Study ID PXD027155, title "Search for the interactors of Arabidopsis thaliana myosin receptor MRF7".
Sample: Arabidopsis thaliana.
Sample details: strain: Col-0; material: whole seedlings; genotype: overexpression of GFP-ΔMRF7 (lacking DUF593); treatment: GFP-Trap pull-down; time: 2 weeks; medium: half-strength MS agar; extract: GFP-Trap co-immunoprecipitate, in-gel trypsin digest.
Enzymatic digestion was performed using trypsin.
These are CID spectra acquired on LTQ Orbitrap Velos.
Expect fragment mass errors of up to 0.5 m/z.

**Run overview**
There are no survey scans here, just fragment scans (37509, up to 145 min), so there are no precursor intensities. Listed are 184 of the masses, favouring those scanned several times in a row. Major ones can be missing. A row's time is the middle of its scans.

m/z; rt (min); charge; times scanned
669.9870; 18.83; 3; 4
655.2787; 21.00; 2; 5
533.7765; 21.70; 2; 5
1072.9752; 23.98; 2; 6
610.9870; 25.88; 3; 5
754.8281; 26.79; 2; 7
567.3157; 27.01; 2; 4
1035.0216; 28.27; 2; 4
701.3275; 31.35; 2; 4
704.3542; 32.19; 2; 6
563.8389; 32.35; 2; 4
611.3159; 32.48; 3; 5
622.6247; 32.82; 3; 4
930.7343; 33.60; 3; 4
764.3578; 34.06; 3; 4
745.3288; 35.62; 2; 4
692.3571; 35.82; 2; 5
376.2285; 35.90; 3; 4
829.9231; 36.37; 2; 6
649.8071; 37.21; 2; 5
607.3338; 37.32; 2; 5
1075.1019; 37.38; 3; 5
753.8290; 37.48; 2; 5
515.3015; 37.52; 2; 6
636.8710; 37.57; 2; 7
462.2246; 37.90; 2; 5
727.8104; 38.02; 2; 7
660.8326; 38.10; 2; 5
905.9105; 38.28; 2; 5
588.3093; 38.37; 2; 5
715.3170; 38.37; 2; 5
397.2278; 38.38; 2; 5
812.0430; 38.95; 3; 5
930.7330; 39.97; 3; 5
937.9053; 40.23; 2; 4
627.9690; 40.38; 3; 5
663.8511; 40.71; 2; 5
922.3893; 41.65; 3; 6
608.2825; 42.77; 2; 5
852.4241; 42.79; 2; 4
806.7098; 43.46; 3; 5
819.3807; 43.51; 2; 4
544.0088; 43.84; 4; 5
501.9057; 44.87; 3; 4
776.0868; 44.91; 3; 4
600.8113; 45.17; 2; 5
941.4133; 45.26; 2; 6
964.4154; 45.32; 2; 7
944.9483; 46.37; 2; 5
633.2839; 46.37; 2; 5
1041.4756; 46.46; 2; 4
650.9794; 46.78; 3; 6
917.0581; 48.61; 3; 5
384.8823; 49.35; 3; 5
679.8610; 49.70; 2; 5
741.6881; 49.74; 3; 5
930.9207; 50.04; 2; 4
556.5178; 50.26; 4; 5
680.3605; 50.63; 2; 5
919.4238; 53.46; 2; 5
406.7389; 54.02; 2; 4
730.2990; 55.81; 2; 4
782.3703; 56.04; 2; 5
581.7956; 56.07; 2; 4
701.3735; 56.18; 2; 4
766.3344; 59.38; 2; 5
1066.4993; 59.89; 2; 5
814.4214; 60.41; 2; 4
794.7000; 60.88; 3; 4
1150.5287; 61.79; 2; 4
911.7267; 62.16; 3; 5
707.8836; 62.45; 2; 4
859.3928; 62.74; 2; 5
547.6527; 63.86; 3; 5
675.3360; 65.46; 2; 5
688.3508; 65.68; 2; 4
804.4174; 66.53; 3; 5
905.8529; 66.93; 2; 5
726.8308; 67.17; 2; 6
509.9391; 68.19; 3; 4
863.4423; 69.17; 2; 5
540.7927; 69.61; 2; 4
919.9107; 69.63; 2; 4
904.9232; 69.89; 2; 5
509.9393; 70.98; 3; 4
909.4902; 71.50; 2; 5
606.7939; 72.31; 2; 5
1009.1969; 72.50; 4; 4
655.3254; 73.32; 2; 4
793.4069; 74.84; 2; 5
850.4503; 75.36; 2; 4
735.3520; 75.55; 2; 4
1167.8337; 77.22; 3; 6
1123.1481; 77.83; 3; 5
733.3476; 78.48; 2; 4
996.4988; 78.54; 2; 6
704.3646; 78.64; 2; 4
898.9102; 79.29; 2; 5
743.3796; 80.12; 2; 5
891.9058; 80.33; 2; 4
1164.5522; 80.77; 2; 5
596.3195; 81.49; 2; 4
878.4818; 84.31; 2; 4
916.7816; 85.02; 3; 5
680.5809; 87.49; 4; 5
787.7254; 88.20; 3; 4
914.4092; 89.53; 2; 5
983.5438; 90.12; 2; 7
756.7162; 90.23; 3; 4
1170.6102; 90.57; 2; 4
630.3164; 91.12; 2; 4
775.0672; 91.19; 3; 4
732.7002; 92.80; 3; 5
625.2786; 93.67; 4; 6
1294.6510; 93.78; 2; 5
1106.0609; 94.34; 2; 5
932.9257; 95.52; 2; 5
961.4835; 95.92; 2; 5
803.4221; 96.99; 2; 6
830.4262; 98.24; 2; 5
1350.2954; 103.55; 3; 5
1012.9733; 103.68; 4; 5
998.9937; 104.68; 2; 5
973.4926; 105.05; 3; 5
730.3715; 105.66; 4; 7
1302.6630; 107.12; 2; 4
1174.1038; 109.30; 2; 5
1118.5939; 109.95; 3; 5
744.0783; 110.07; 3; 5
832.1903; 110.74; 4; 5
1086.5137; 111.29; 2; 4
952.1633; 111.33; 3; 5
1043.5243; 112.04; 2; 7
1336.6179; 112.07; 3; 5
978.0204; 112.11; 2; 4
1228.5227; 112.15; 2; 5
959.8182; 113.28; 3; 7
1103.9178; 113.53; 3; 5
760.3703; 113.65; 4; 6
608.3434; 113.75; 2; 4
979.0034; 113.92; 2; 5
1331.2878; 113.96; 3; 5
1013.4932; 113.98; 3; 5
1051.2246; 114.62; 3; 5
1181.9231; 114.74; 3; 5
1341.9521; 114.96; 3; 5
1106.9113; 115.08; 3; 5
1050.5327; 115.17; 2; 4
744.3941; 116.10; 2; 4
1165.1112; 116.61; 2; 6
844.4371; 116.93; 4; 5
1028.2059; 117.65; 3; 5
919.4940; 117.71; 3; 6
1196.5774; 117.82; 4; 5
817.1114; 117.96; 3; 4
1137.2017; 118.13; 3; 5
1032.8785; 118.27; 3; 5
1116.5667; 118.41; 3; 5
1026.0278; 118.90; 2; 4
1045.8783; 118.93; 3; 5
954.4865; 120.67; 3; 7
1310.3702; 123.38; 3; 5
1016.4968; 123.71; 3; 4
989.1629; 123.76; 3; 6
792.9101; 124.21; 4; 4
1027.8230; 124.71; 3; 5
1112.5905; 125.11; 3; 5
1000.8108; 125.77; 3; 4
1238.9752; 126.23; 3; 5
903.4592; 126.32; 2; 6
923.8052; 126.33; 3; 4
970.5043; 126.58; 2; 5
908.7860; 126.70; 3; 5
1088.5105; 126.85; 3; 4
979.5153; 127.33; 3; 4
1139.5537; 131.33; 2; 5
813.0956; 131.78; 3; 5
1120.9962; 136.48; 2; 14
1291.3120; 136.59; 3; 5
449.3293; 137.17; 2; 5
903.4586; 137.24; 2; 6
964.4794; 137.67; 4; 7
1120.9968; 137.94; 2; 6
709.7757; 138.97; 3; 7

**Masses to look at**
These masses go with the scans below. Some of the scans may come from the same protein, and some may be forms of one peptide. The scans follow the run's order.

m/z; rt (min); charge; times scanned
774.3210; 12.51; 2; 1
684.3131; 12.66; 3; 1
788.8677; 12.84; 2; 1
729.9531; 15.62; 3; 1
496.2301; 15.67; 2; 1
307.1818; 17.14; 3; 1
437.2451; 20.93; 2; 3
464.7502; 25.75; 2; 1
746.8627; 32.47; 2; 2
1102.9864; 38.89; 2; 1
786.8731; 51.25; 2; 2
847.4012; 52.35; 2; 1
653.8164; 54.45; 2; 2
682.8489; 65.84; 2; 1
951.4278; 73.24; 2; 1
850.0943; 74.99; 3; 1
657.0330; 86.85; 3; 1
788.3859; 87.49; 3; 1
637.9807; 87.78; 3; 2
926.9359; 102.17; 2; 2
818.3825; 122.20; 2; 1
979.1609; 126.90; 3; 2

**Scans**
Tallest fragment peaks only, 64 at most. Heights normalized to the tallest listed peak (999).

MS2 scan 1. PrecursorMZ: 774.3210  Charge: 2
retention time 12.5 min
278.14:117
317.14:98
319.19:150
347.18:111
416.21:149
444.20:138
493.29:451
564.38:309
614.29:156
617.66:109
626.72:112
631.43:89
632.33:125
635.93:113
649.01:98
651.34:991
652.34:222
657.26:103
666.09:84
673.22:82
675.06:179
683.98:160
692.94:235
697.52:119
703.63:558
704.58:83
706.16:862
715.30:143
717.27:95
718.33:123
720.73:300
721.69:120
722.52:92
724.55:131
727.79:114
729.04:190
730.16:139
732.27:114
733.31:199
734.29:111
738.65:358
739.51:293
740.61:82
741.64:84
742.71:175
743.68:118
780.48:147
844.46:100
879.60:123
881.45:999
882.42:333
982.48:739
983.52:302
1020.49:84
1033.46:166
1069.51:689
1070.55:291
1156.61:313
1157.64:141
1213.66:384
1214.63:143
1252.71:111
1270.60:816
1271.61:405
Peak identities: y3 319.19, y10 1069.51, y11 1156.61, y12 1213.66, y13 1270.60, y13^2 635.93, y14^2 692.94, b2 278.14, b3-H2O 317.14, y10+i 1070.55, y11+i 1157.64, y12+i 1214.63, y13+i 1271.61
Peptide call: YNGGSTTTESAC(cam)GDK, 90%
Source protein: EP1-like glycoprotein 4 (At1g78860, Q9ZVA5)

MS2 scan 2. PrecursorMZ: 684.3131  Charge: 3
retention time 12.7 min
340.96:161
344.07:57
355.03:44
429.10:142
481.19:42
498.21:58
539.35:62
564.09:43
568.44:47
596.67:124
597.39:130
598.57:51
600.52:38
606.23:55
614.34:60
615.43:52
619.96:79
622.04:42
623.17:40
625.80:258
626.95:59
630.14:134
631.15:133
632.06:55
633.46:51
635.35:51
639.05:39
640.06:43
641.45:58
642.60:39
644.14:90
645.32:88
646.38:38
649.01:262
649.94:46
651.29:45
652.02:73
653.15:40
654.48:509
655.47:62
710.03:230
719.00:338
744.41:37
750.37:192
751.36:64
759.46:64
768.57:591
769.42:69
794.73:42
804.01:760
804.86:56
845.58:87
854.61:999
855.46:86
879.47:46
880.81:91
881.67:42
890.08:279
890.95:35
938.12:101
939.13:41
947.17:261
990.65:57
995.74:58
Peak identities: y6 606.23, y8 750.37, y9 879.47, y11^2 568.44, y12^2 596.67, y13^2 654.48, y14^2 719.00, y15^2 768.57, y16^2 804.01, y17^2 854.61, y18^2 890.08, y19^2 947.17, b4 344.07, b8 744.41, y14-H2O^2 710.03, y17-H2O^2 845.58, y19-H2O^2 938.12, b6-H2O 498.21, y8+i 751.36
Peptide call: ASNATAVEN(deam)GKQEGSAADSDK, 98%
Source protein: ACT domain-containing protein ACR11 (ACR11, Q9FZ47)

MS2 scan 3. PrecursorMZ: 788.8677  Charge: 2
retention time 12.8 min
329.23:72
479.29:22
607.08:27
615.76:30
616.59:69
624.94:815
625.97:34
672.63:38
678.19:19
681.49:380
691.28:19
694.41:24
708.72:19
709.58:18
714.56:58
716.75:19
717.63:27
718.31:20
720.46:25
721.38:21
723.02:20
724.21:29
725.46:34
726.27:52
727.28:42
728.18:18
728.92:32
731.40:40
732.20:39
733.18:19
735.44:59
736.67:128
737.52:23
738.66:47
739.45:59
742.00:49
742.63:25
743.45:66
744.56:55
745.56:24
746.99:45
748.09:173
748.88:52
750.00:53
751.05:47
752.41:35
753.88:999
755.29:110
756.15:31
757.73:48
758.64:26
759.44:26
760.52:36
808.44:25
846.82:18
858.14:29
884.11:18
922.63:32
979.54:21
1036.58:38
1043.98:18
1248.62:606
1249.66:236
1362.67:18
Peak identities: y5 479.29, y7 694.41, y8 808.44, y10 1036.58, y12 1248.62, y12^2 624.94, y13^2 681.49, b3 329.23, y14-H2O^2 736.67, b7-NH3 752.41, b9-H2O 979.54, y12+i 1249.66
Peptide call: SQIPDNNNNTSSSAK, 99%
Source protein: Uncharacterized protein At1g28540 (At1g28540, Q0WN94)

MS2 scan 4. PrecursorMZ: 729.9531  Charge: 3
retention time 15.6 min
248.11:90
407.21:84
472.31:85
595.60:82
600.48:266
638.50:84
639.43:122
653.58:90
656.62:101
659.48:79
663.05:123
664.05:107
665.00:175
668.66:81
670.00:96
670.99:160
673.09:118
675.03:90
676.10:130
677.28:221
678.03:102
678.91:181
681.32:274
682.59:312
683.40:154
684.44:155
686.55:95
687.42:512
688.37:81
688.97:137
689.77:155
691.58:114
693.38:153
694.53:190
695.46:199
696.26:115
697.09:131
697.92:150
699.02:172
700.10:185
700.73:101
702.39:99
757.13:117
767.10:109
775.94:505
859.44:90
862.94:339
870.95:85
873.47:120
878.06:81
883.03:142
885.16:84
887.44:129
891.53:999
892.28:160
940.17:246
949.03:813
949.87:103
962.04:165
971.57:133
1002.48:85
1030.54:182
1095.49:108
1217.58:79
Peak identities: y2 248.11, y8 873.47, y9 1002.48, y11^2 595.60, y12^2 639.43, y13^2 682.59, y15^2 775.94, y16^2 862.94, y17^2 891.53, y18^2 949.03, y19^2 1030.54, y19^3 687.42, b4 407.21, b17^2 885.16, b19-H2O^2 962.04
Peptide call: AGYDGC(pam)DASSSTENHSDGDTK, 90%
Source protein: Uclacyanin-2 (At2g44790, O80517)

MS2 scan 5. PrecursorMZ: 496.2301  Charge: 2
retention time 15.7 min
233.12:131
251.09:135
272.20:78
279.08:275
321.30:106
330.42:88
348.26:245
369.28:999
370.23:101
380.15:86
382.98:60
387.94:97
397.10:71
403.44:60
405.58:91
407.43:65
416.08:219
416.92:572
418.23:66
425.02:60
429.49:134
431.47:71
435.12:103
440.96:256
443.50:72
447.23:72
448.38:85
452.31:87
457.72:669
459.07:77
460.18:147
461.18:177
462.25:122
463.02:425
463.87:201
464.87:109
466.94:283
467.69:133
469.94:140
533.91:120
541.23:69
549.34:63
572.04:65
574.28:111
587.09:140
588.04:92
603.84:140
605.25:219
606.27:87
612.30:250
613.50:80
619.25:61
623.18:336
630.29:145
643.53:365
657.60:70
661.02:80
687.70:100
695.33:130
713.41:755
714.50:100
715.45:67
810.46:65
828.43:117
Peak identities: y2 272.20, y3 369.28, y5 612.30, y6 713.41, y7 828.43, b2 279.08, b3 380.15, b5 623.18, y6-H2O 695.33, y7-H2O 810.46, b5-H2O 605.25, a2 251.09, y3+i 370.23, b5-H2O+i 606.27, y5+i 613.50, y6+i 714.50
Peptide call: YDTDQPPR, 99%
Source protein: Metal-dependent protein hydrolase (MJC20.7, F4K000)

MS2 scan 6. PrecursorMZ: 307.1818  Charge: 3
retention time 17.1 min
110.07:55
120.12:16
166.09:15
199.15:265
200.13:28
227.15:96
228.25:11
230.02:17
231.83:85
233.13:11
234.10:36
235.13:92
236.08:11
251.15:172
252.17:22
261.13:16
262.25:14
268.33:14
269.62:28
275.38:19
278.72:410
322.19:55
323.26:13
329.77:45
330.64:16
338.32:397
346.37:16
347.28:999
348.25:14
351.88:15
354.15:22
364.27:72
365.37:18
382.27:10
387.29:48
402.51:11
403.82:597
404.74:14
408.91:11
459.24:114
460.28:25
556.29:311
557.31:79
Peak identities: y2 322.19, y3 459.24, y4 556.29, y4^2 278.72, y5^2 347.28, y6^2 403.82, b2 227.15, b3 364.27, a2 199.15, imm H 110.07, b3+i 365.37, y3+i 460.28, y4+i 557.31
Peptide call: LLHPHFR, 99%
Source protein: Lipoxygenase 2, chloroplastic (LOX2, P38418) (or a close relative)

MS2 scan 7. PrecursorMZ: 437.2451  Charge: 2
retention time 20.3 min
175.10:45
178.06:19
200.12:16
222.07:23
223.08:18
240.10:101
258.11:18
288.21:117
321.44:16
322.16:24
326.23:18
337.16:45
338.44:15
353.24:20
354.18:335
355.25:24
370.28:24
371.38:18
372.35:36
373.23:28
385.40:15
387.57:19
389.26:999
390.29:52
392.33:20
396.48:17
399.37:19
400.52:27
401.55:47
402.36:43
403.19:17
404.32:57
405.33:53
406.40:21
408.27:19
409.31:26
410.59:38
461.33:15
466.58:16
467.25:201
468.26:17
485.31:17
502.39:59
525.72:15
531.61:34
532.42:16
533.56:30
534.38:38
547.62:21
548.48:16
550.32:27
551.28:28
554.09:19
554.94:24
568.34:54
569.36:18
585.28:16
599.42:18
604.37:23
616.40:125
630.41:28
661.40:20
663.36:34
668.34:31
Peak identities: y1 175.10, y2 288.21, y3 389.26, y4 502.39, y5 616.40, b2-H2O 240.10, b3-H2O 354.18, b4-H2O 467.25, b5-H2O 568.34, y3+i 390.29
Peptide call: EQNITIR, 99%
Source protein: Heat shock 70 kDa protein 9, mitochondrial (HSP70-9, Q8GUM2)

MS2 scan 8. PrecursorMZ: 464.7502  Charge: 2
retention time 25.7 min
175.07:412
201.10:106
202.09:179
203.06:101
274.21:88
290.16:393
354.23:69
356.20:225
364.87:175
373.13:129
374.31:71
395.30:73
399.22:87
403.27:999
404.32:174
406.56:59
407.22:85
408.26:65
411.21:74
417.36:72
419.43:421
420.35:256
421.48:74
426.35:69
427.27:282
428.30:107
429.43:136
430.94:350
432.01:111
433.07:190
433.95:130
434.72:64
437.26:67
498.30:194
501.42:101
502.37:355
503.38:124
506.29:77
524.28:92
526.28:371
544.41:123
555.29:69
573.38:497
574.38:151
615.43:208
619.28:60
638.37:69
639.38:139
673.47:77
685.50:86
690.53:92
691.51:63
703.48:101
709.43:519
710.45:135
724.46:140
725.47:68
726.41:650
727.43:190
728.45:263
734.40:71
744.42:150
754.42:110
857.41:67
Peak identities: y1 175.07, y2 290.16, y3 403.27, b4 526.28, b5 639.38, b6 754.42, a4 498.30, y3+i 404.32
Peptide call: SKYFLDR, 30% or KYFSIDR, 30% or none of these, 40%

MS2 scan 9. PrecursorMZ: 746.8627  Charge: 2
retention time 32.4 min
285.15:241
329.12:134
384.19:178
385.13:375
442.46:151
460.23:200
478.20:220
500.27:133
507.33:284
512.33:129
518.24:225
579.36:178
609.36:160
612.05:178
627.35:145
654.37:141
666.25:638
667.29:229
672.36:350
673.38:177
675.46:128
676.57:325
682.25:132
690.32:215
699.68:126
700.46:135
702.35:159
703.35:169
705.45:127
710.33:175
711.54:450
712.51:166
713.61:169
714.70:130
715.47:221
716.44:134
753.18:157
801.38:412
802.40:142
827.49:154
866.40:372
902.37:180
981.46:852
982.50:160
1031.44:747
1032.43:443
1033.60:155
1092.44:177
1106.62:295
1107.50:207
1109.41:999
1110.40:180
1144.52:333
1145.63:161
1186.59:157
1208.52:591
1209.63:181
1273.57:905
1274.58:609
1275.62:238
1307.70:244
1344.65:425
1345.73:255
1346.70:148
Peak identities: y4 478.20, y5 579.36, y6 666.25, y7 753.18, y8 866.40, y9 981.46, y10 1109.41, y11 1208.52, y12 1307.70, y12^2 654.37, b3 285.15, b4 384.19, b5 512.33, b6 627.35, b8 827.49, y4-H2O 460.23, y10-NH3 1092.44, b6-H2O 609.36, y6+i 667.29, y9+i 982.50, y10+i 1110.40, y11+i 1209.63
Peptide call: GQVVQDISSTSDEK, 99%
Source protein: Glutamate NMDA receptor subunit epsilon-1, putative (DUF3598) (BFA1, F4J1U2)

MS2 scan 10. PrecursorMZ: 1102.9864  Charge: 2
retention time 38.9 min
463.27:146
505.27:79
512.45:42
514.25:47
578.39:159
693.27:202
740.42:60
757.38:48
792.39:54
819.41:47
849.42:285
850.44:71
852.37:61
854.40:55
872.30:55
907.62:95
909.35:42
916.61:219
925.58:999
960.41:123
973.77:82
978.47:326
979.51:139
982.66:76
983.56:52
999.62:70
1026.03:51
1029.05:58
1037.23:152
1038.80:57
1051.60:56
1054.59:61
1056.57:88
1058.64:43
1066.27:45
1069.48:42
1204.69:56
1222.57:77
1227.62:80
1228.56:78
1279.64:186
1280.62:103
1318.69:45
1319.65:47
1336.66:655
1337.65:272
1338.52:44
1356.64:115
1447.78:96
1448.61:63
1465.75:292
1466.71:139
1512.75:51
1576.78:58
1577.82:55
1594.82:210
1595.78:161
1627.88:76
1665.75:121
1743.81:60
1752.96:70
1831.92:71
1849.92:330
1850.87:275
Peak identities: y4 463.27, y5 578.39, y6 693.27, y7 792.39, y8 849.42, y9 978.47, y11 1222.57, y12 1279.64, y13 1336.66, y14 1465.75, y15 1594.82, y16 1665.75, y17 1752.96, y18 1849.92, y18^2 925.58, y19^2 982.66, b8 740.42, b13 1227.62, b14 1356.64, b16 1512.75, b17 1627.88, y9-H2O 960.41, y11-H2O 1204.69, y13-H2O 1318.69, y13-NH3 1319.65, y14-H2O 1447.78, y15-H2O 1576.78, y18-H2O 1831.92, y18-H2O^2 916.61, y19-H2O^2 973.77, b9-NH3 852.37, b10-NH3 909.35, a6 512.45, y8+i 850.44, y9+i 979.51, b13+i 1228.56, y12+i 1280.62, y13+i 1337.65, y14+i 1466.71, y15+i 1595.78, y18+i 1850.87
Peptide call: IGANPSAEEGGEDEGVDDSTQK, 90%
Source protein: Translationally-controlled tumor protein 1 (TCTP1, P31265)

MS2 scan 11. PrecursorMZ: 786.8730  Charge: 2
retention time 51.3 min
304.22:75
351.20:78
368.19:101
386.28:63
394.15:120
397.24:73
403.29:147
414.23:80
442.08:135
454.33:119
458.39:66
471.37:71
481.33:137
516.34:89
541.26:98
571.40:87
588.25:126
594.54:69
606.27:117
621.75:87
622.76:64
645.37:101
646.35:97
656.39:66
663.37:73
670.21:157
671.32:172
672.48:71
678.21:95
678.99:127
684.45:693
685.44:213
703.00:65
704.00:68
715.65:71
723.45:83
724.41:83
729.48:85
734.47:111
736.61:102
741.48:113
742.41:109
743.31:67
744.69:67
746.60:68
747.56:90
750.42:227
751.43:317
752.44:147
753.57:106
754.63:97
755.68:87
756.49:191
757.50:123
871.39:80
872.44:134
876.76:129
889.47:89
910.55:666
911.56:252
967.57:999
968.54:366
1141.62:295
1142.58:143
Peak identities: y2 304.22, y3 403.29, y4 516.34, y6 684.45, y8 910.55, y9 967.57, y10 1141.62, y10^2 571.40, y12^2 678.99, y13^2 736.61, b5 606.27, b6 663.37, b8 889.47, y3-NH3 386.28, b4-H2O 414.23, b5-H2O 588.25, b6-H2O 645.37, b8-H2O 871.39, b8-NH3 872.44, y6+i 685.44, y8+i 911.56, y9+i 968.54, y10+i 1142.58
Peptide call: TDNTC(pam)GPEPALVER, 90%
Source protein: Violaxanthin de-epoxidase, chloroplastic (VDE1, Q39249)

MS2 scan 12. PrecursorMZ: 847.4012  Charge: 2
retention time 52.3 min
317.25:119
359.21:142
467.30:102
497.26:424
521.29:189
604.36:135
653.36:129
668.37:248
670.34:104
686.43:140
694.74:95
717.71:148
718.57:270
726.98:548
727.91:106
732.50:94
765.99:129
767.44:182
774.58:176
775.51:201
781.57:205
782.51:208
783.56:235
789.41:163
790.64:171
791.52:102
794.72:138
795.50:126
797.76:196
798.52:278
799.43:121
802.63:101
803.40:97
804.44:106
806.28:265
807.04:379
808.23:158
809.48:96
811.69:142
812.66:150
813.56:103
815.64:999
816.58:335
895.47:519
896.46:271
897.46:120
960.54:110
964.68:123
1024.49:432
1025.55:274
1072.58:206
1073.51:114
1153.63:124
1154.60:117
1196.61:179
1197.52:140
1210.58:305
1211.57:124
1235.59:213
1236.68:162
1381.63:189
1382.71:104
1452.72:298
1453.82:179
Peak identities: y3 317.25, y5 521.29, y6 668.37, y7 781.57, y9 895.47, y10 1024.49, y11 1153.63, y12 1210.58, y14 1381.63, y15 1452.72, y15^2 726.98, b7 670.34, b5-NH3 467.30, b7-NH3 653.36, y9+i 896.46, y10+i 1025.55, y12+i 1211.57, y14+i 1382.71, y15+i 1453.82
Peptide call: LQAGNGEEGGLM(ox)GM(ox)LGK, 99%
Source protein: Metacaspase-4 (AMC4, O64517)

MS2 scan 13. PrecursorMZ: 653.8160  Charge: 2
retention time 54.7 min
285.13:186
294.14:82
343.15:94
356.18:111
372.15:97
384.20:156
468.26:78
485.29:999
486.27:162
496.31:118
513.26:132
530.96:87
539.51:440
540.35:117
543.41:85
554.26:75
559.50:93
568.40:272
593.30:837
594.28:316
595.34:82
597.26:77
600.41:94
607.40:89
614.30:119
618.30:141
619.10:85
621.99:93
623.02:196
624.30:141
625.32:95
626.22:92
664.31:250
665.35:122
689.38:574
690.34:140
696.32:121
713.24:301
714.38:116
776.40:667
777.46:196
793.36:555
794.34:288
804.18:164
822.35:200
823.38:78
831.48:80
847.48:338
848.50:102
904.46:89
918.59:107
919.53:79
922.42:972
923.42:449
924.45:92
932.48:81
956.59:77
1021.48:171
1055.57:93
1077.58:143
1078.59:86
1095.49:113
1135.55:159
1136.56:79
Peak identities: y2 294.14, y5 593.30, y6 664.31, y7 793.36, y8 922.42, y9 1021.48, y10 1135.55, y10^2 568.40, b3 285.13, b4 384.20, b5 513.26, b7 713.24, b6-H2O 624.30, b7-NH3 696.32, a4 356.18, a5 485.29, a6 614.30, y4 or b5-NH3 496.31, y5+i 594.28, y6+i 665.35, b7+i 714.38, y7+i 794.34, y8+i 923.42, y10+i 1136.56
Peptide call: AVNVEEAPSDFK via the M+1 peak, 60% or AVN(deam)VEEAPSDFK, 15% or none of these, 25%
Source protein: Peroxiredoxin-2F, mitochondrial (PRXIIF, Q9M7T0), if the peptide is right

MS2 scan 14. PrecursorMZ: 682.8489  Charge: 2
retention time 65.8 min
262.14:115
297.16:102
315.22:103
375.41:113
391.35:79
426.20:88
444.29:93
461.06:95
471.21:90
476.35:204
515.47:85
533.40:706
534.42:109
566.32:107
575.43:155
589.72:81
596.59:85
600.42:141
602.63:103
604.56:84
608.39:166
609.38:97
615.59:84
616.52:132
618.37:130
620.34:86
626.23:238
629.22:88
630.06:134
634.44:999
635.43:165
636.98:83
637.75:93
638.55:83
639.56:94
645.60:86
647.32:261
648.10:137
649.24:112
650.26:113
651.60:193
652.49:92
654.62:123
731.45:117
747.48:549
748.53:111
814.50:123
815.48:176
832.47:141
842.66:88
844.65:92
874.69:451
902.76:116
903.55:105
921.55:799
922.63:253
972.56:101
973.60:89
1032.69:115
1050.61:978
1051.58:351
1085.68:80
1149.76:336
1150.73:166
Peak identities: y2 262.14, y3 375.41, y4 476.35, y5 533.40, y6 634.44, y7 747.48, y8 921.55, y9 1050.61, y10 1149.76, y10^2 575.43, b3 315.22, b4 444.29, b5 618.37, b6 731.45, b7 832.47, b3-H2O 297.16, b4-H2O 426.20, b7-H2O 814.50, b7-NH3 815.48, b9-H2O 972.56, b10-H2O 1085.68, y5+i 534.42, y6+i 635.43, y7+i 748.53, y8+i 922.63, y9+i 1051.58, y10+i 1150.73
Peptide call: NTVEC(pam)ITGTISR, 90%
Source protein: Ketol-acid reductoisomerase, chloroplastic (At3g58610, Q05758)

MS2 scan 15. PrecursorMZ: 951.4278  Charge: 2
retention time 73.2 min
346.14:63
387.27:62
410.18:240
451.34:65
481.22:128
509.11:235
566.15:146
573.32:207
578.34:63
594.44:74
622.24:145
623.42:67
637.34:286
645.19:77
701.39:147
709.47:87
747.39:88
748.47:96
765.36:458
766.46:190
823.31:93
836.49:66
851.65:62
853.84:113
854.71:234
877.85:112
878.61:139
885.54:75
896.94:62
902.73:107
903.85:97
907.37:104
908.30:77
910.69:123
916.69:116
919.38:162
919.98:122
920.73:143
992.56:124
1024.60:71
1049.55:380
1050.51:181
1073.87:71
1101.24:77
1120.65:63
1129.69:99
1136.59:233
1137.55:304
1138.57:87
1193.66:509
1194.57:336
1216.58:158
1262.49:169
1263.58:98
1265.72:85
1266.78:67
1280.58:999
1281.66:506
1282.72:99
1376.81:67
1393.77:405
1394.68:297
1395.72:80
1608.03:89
Peak identities: y3 451.34, y4 566.15, y5 637.34, y6 765.36, y8 992.56, y9 1049.55, y10 1136.59, y11 1193.66, y12 1280.58, y13 1393.77, y16^2 877.85, b3 410.18, b5 622.24, b6 709.47, b10 1024.60, b11 1137.55, b12 1265.72, y13-NH3 1376.81, b7-H2O 748.47, b8-NH3 836.49, b11-NH3 1120.65, a4 481.22, a5 594.44, b5+i 623.42, y9+i 1050.51, b11+i 1138.57, y11+i 1194.57, b12+i 1266.78, y12+i 1281.66, y13+i 1394.68
Peptide call: FM(ox)DVISGSGNIQADM(ox)ER, 99%
Source protein: Glycolipid transfer protein 1 (GLTP1, O22797)

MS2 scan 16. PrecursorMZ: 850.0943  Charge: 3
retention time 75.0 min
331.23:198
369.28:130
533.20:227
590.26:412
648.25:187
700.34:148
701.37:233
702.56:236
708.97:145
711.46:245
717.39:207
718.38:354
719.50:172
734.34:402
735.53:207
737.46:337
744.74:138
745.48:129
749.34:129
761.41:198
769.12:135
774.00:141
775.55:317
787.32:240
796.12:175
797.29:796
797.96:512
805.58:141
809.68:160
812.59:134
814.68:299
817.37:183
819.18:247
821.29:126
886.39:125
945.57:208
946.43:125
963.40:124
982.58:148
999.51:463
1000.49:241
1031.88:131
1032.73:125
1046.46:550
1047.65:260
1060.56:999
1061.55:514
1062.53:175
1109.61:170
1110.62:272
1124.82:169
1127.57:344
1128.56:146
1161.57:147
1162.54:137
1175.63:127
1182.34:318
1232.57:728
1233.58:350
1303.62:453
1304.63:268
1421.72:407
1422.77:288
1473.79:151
Peak identities: y3 331.23, y5 533.20, y6 648.25, y7 761.41, y9 963.40, y10 1060.56, y11 1161.57, y13 1421.72, y13^2 711.46, y14^2 775.55, y19^2 1031.88, y21^2 1124.82, y22^2 1182.34, b8 787.32, b9 886.39, b10 999.51, b11 1127.57, y9-H2O 945.57, y13-H2O^2 702.56, b11-NH3 1110.62, b21^2 or b11-H2O 1109.61, y9-H2O+i 946.43, b10+i 1000.49, y10+i 1061.55, b11+i 1128.56, y13+i 1422.77
Peptide call: GKDGQGEDVIKPYTPTTLDSDVGR, 99%
Source protein: NADH--cytochrome b5 reductase 1 (CBR1, Q9ZNT1)

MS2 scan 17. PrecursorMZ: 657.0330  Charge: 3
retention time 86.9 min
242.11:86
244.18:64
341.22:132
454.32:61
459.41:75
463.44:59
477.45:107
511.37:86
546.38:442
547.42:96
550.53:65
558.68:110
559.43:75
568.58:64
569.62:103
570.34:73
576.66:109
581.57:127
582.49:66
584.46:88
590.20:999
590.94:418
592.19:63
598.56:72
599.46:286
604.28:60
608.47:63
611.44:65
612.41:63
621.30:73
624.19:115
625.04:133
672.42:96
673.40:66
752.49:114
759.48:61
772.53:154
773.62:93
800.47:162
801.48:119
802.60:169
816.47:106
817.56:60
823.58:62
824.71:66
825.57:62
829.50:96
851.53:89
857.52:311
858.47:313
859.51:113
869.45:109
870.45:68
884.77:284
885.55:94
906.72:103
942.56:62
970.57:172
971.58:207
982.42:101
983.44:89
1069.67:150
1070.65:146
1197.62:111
Peak identities: y2 244.18, y4 459.41, y5 546.38, y7 772.53, y14^2 824.71, b7 869.45, b8 982.42, b10 1197.62, y9-NH3 970.57, b7-H2O 851.53, b10-H2O^2 590.20, b10^2 or y11-H2O^2 599.46, y5+i 547.42, y7+i 773.62, b7+i 870.45
Peptide call: ASYLRYDLNTIISSKPK, 99%
Source protein: Oxygen-evolving enhancer protein 3-1, chloroplastic (PSBQ1, Q9XFT3)

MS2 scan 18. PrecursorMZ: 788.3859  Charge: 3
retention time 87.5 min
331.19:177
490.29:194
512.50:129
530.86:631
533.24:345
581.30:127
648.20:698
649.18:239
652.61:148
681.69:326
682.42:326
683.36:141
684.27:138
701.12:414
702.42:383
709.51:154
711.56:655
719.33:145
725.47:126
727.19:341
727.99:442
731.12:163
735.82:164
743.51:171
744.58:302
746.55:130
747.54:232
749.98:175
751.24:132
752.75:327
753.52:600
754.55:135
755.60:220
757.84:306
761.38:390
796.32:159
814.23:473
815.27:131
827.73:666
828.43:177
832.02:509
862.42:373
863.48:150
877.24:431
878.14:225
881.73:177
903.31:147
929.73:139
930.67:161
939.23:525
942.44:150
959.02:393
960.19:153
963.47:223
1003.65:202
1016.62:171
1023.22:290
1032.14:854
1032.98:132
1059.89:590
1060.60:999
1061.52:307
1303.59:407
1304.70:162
Relative to scan 16, this peptide measures about 185.13 Da lighter. Recurring here: scan 16's y3, y5, y6, y7, y9, y10, y13^2 and y19^2. Shifted by that mass: that scan's b10 to 814.23 (b8 here), b11 to 942.44 (b9 here).
Peak identities: y3 331.19, y5 533.24, y6 648.20, y7 761.38, y8 862.42, y9 963.47, y10 1060.60, y10^2 530.86, y11^2 581.30, y13^2 711.56, y15^2 832.02, y16^2 881.73, y17^2 939.23, y18^2 1003.65, y19^2 1032.14, y20^3 731.12, b8 814.23, b9 942.44, b12 1303.59, b12^2 652.61, b14^2 751.24, b8-H2O 796.32, b13^2 or b7 701.12, y6+i 649.18, b8+i 815.27, y8+i 863.48, y10+i 1061.52, b12+i 1304.70
Peptide call: DGQGEDVIKPYTPTTLDSDVGR, 99%
Source protein: NADH--cytochrome b5 reductase 1 (CBR1, Q9ZNT1)

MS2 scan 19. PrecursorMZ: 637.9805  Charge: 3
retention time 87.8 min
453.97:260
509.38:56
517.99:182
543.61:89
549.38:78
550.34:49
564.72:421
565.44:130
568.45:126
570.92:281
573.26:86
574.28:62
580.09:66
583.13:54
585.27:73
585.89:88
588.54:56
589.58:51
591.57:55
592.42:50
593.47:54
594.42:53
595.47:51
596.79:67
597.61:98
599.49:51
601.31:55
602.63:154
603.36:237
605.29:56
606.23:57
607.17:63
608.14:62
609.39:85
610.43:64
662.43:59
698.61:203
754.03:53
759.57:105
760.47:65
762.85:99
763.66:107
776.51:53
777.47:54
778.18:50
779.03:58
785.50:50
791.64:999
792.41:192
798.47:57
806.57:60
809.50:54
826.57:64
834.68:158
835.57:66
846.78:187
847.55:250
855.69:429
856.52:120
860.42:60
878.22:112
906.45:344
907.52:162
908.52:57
Peak identities: y4 549.38, y5 662.43, y6 809.50, y7 906.45, y7^2 453.97, y8^2 517.99, y9^2 568.45, y11^2 698.61, y12^2 762.85, y13^2 791.64, y14^2 855.69, y14^3 570.92, b8 878.22, y7+i 907.52
Peptide call: SDQGEM(ox)LTKPFLELC(cam)K, 99%
Source protein: Glycolipid transfer protein 1 (GLTP1, O22797)

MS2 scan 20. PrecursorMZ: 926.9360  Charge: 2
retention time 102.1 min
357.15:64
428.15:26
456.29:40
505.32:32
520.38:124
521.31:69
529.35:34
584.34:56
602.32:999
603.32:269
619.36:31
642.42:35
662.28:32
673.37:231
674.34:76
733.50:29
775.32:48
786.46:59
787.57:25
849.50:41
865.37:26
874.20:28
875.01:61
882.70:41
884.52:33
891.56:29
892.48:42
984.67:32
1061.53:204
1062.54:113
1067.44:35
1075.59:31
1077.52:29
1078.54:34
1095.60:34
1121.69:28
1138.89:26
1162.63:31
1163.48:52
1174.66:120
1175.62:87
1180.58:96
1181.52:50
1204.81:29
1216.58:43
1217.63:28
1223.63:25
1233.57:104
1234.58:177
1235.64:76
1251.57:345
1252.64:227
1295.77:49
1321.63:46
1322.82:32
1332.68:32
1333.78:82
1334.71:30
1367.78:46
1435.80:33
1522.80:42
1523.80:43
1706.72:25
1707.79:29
Peak identities: y5 505.32, y6 602.32, y7 673.37, y8 786.46, y10 1061.53, y11 1174.66, y12 1321.63, y13 1435.80, y14 1522.80, b9 1067.44, b10 1180.58, b11 1251.57, b16 1706.72, y6-H2O 584.34, y9-NH3 884.52, b6-NH3 662.28, b7-NH3 775.32, b10-H2O 1162.63, b10-NH3 1163.48, b11-H2O 1233.57, b11-NH3 1234.58, a11 1223.63, y6+i 603.32, y7+i 674.34, y8+i 787.57, y10+i 1062.54, y11+i 1175.62, b10+i 1181.52, b11-NH3+i 1235.64, b11+i 1252.64, y12+i 1322.82, y14+i 1523.80, b16+i 1707.79
Peptide call: GVC(pam)SNFLC(cam)DLAPGSDVK, 70% or none of these, 30%
Source protein: Ferredoxin--NADP reductase, leaf isozyme 2, chloroplastic (LFNR2, Q8W493), if the peptide is right

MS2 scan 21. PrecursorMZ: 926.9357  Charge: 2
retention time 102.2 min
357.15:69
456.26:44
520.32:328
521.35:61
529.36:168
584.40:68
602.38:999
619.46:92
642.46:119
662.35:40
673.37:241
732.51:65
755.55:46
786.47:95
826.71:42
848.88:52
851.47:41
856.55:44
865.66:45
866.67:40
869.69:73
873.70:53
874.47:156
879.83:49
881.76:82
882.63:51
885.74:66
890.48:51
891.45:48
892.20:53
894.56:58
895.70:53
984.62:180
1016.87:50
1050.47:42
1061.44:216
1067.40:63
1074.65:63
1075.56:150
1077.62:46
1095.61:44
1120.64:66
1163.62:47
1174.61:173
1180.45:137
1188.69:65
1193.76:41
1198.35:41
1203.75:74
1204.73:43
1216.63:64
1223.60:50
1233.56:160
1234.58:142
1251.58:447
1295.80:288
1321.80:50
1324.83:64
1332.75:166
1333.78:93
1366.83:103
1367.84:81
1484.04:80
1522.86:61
Peak identities: y6 602.38, y7 673.37, y8 786.47, y10 1061.44, y11 1174.61, y12 1321.80, y14 1522.86, y15^2 848.88, b9 1067.40, b10 1180.45, b11 1251.58, y6-H2O 584.40, b6-NH3 662.35, b9-NH3 1050.47, b10-NH3 1163.62, b11-H2O 1233.56, a11 1223.60
Peptide call: GVC(pam)SNFLC(cam)DLAPGSDVK, 85% or none of these, 15%
Source protein: Ferredoxin--NADP reductase, leaf isozyme 2, chloroplastic (LFNR2, Q8W493)

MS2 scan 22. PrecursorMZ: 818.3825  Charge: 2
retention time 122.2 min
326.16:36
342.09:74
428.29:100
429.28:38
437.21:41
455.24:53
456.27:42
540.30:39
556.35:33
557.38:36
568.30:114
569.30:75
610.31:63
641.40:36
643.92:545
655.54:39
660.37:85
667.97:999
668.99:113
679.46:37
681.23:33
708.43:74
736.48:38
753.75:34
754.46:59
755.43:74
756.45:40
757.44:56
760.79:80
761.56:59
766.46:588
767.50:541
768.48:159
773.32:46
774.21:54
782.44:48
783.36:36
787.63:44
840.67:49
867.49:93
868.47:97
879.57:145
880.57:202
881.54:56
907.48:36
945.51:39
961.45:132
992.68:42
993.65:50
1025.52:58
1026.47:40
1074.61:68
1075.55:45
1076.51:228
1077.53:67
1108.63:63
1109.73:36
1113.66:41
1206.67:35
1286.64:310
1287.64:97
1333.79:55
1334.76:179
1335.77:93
Peak identities: y5 610.31, y6 757.44, y8 961.45, y9 1076.51, y11 1286.64, y11^2 643.92, y12^2 708.43, b8 879.57, y9+i 1077.53, y11+i 1287.64
Peptide call: GYEPIDFGFGGYWK, 90%
Source protein: Uncharacterized protein AT4g32930 (At4g32930, O82636)

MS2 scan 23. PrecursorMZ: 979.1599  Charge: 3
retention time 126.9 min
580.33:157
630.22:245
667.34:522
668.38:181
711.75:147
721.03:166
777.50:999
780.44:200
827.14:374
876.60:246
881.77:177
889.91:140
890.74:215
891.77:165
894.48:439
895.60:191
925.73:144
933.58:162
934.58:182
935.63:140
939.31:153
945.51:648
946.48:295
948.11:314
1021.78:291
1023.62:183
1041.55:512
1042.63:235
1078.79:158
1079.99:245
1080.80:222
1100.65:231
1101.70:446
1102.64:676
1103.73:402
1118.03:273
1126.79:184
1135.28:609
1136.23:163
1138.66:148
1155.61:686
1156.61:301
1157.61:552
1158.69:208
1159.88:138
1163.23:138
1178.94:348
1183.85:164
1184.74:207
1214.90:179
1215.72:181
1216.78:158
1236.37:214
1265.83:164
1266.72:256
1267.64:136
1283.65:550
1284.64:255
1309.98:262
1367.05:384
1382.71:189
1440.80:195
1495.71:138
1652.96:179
Peak identities: y5 580.33, y6 667.34, y7 780.44, y8 894.48, y9 1041.55, y10 1155.61, y11 1283.65, y12 1382.71, y13 1495.71, y16^2 889.91, y20^2 1079.99, b6 630.22, b9 945.51, b11 1157.61, b14 1440.80, b14^2 721.03, b16 1652.96, b16^2 827.14, b19^2 1021.78, b20^2 1078.79, b21^2 1135.28, b22^2 1178.94, b23^2 1236.37, b24^2 1309.98, b25^2 1367.05, b15^2 or b7 777.50, y6+i 668.38, y8+i 895.60, b9+i 946.48, y10+i 1156.61, b11+i 1158.69, y11+i 1284.64
Peptide call: KSDLGEFPAPDPSVLVQNFNISDFNGK, 99%
Source protein: Violaxanthin de-epoxidase, chloroplastic (VDE1, Q39249)

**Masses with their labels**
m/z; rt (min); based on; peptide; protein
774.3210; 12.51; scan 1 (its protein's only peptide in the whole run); YNGGSTTTESAC(cam)GDK; At1g78860 (rests on one peptide)
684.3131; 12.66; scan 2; ASNATAVEN(deam)GKQEGSAADSDK; ACR11
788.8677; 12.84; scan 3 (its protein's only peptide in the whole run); SQIPDNNNNTSSSAK; Uncharacterized protein At1g28540 (Q0WN94) (rests on one peptide)
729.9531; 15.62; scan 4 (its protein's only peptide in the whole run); AGYDGC(pam)DASSSTENHSDGDTK; At2g44790 (rests on one peptide)
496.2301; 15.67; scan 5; YDTDQPPR; MJC20.7
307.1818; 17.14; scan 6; LLHPHFR; LOX2 (or a close relative)
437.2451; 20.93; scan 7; EQNITIR; HSP70-9
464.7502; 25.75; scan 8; SKYFLDR (only a guess); -
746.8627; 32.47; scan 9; GQVVQDISSTSDEK; BFA1
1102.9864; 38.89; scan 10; IGANPSAEEGGEDEGVDDSTQK; TCTP1
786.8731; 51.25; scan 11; TDNTC(pam)GPEPALVER; VDE1
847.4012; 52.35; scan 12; LQAGNGEEGGLM(ox)GM(ox)LGK; AMC4
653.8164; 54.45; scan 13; AVNVEEAPSDFK via the M+1 peak (uncertain); PRXIIF, if the peptide is right
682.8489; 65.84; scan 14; NTVEC(pam)ITGTISR; At3g58610
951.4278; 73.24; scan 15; FM(ox)DVISGSGNIQADM(ox)ER; GLTP1
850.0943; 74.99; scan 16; GKDGQGEDVIKPYTPTTLDSDVGR; CBR1
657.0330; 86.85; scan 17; ASYLRYDLNTIISSKPK; PSBQ1
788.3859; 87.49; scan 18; DGQGEDVIKPYTPTTLDSDVGR; CBR1
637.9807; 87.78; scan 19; SDQGEM(ox)LTKPFLELC(cam)K; GLTP1
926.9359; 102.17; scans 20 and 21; GVC(pam)SNFLC(cam)DLAPGSDVK; LFNR2
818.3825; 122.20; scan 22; GYEPIDFGFGGYWK; Uncharacterized protein AT4g32930 (O82636)
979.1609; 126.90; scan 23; KSDLGEFPAPDPSVLVQNFNISDFNGK; VDE1

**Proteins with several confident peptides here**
- Scans 11 and 23: 2 peptides of Violaxanthin de-epoxidase, chloroplastic (VDE1, Q39249). These scans cover residues 189-215 and 358-371 of its 462 residues.
- Scans 15 and 19: 2 peptides of Glycolipid transfer protein 1 (GLTP1, O22797). These scans cover residues 18-33 and 159-175 of its 202 residues.
- Scans 16 and 18: 2 peptides of NADH--cytochrome b5 reductase 1 (CBR1, Q9ZNT1). These scans cover residues 88-111 of its 281 residues.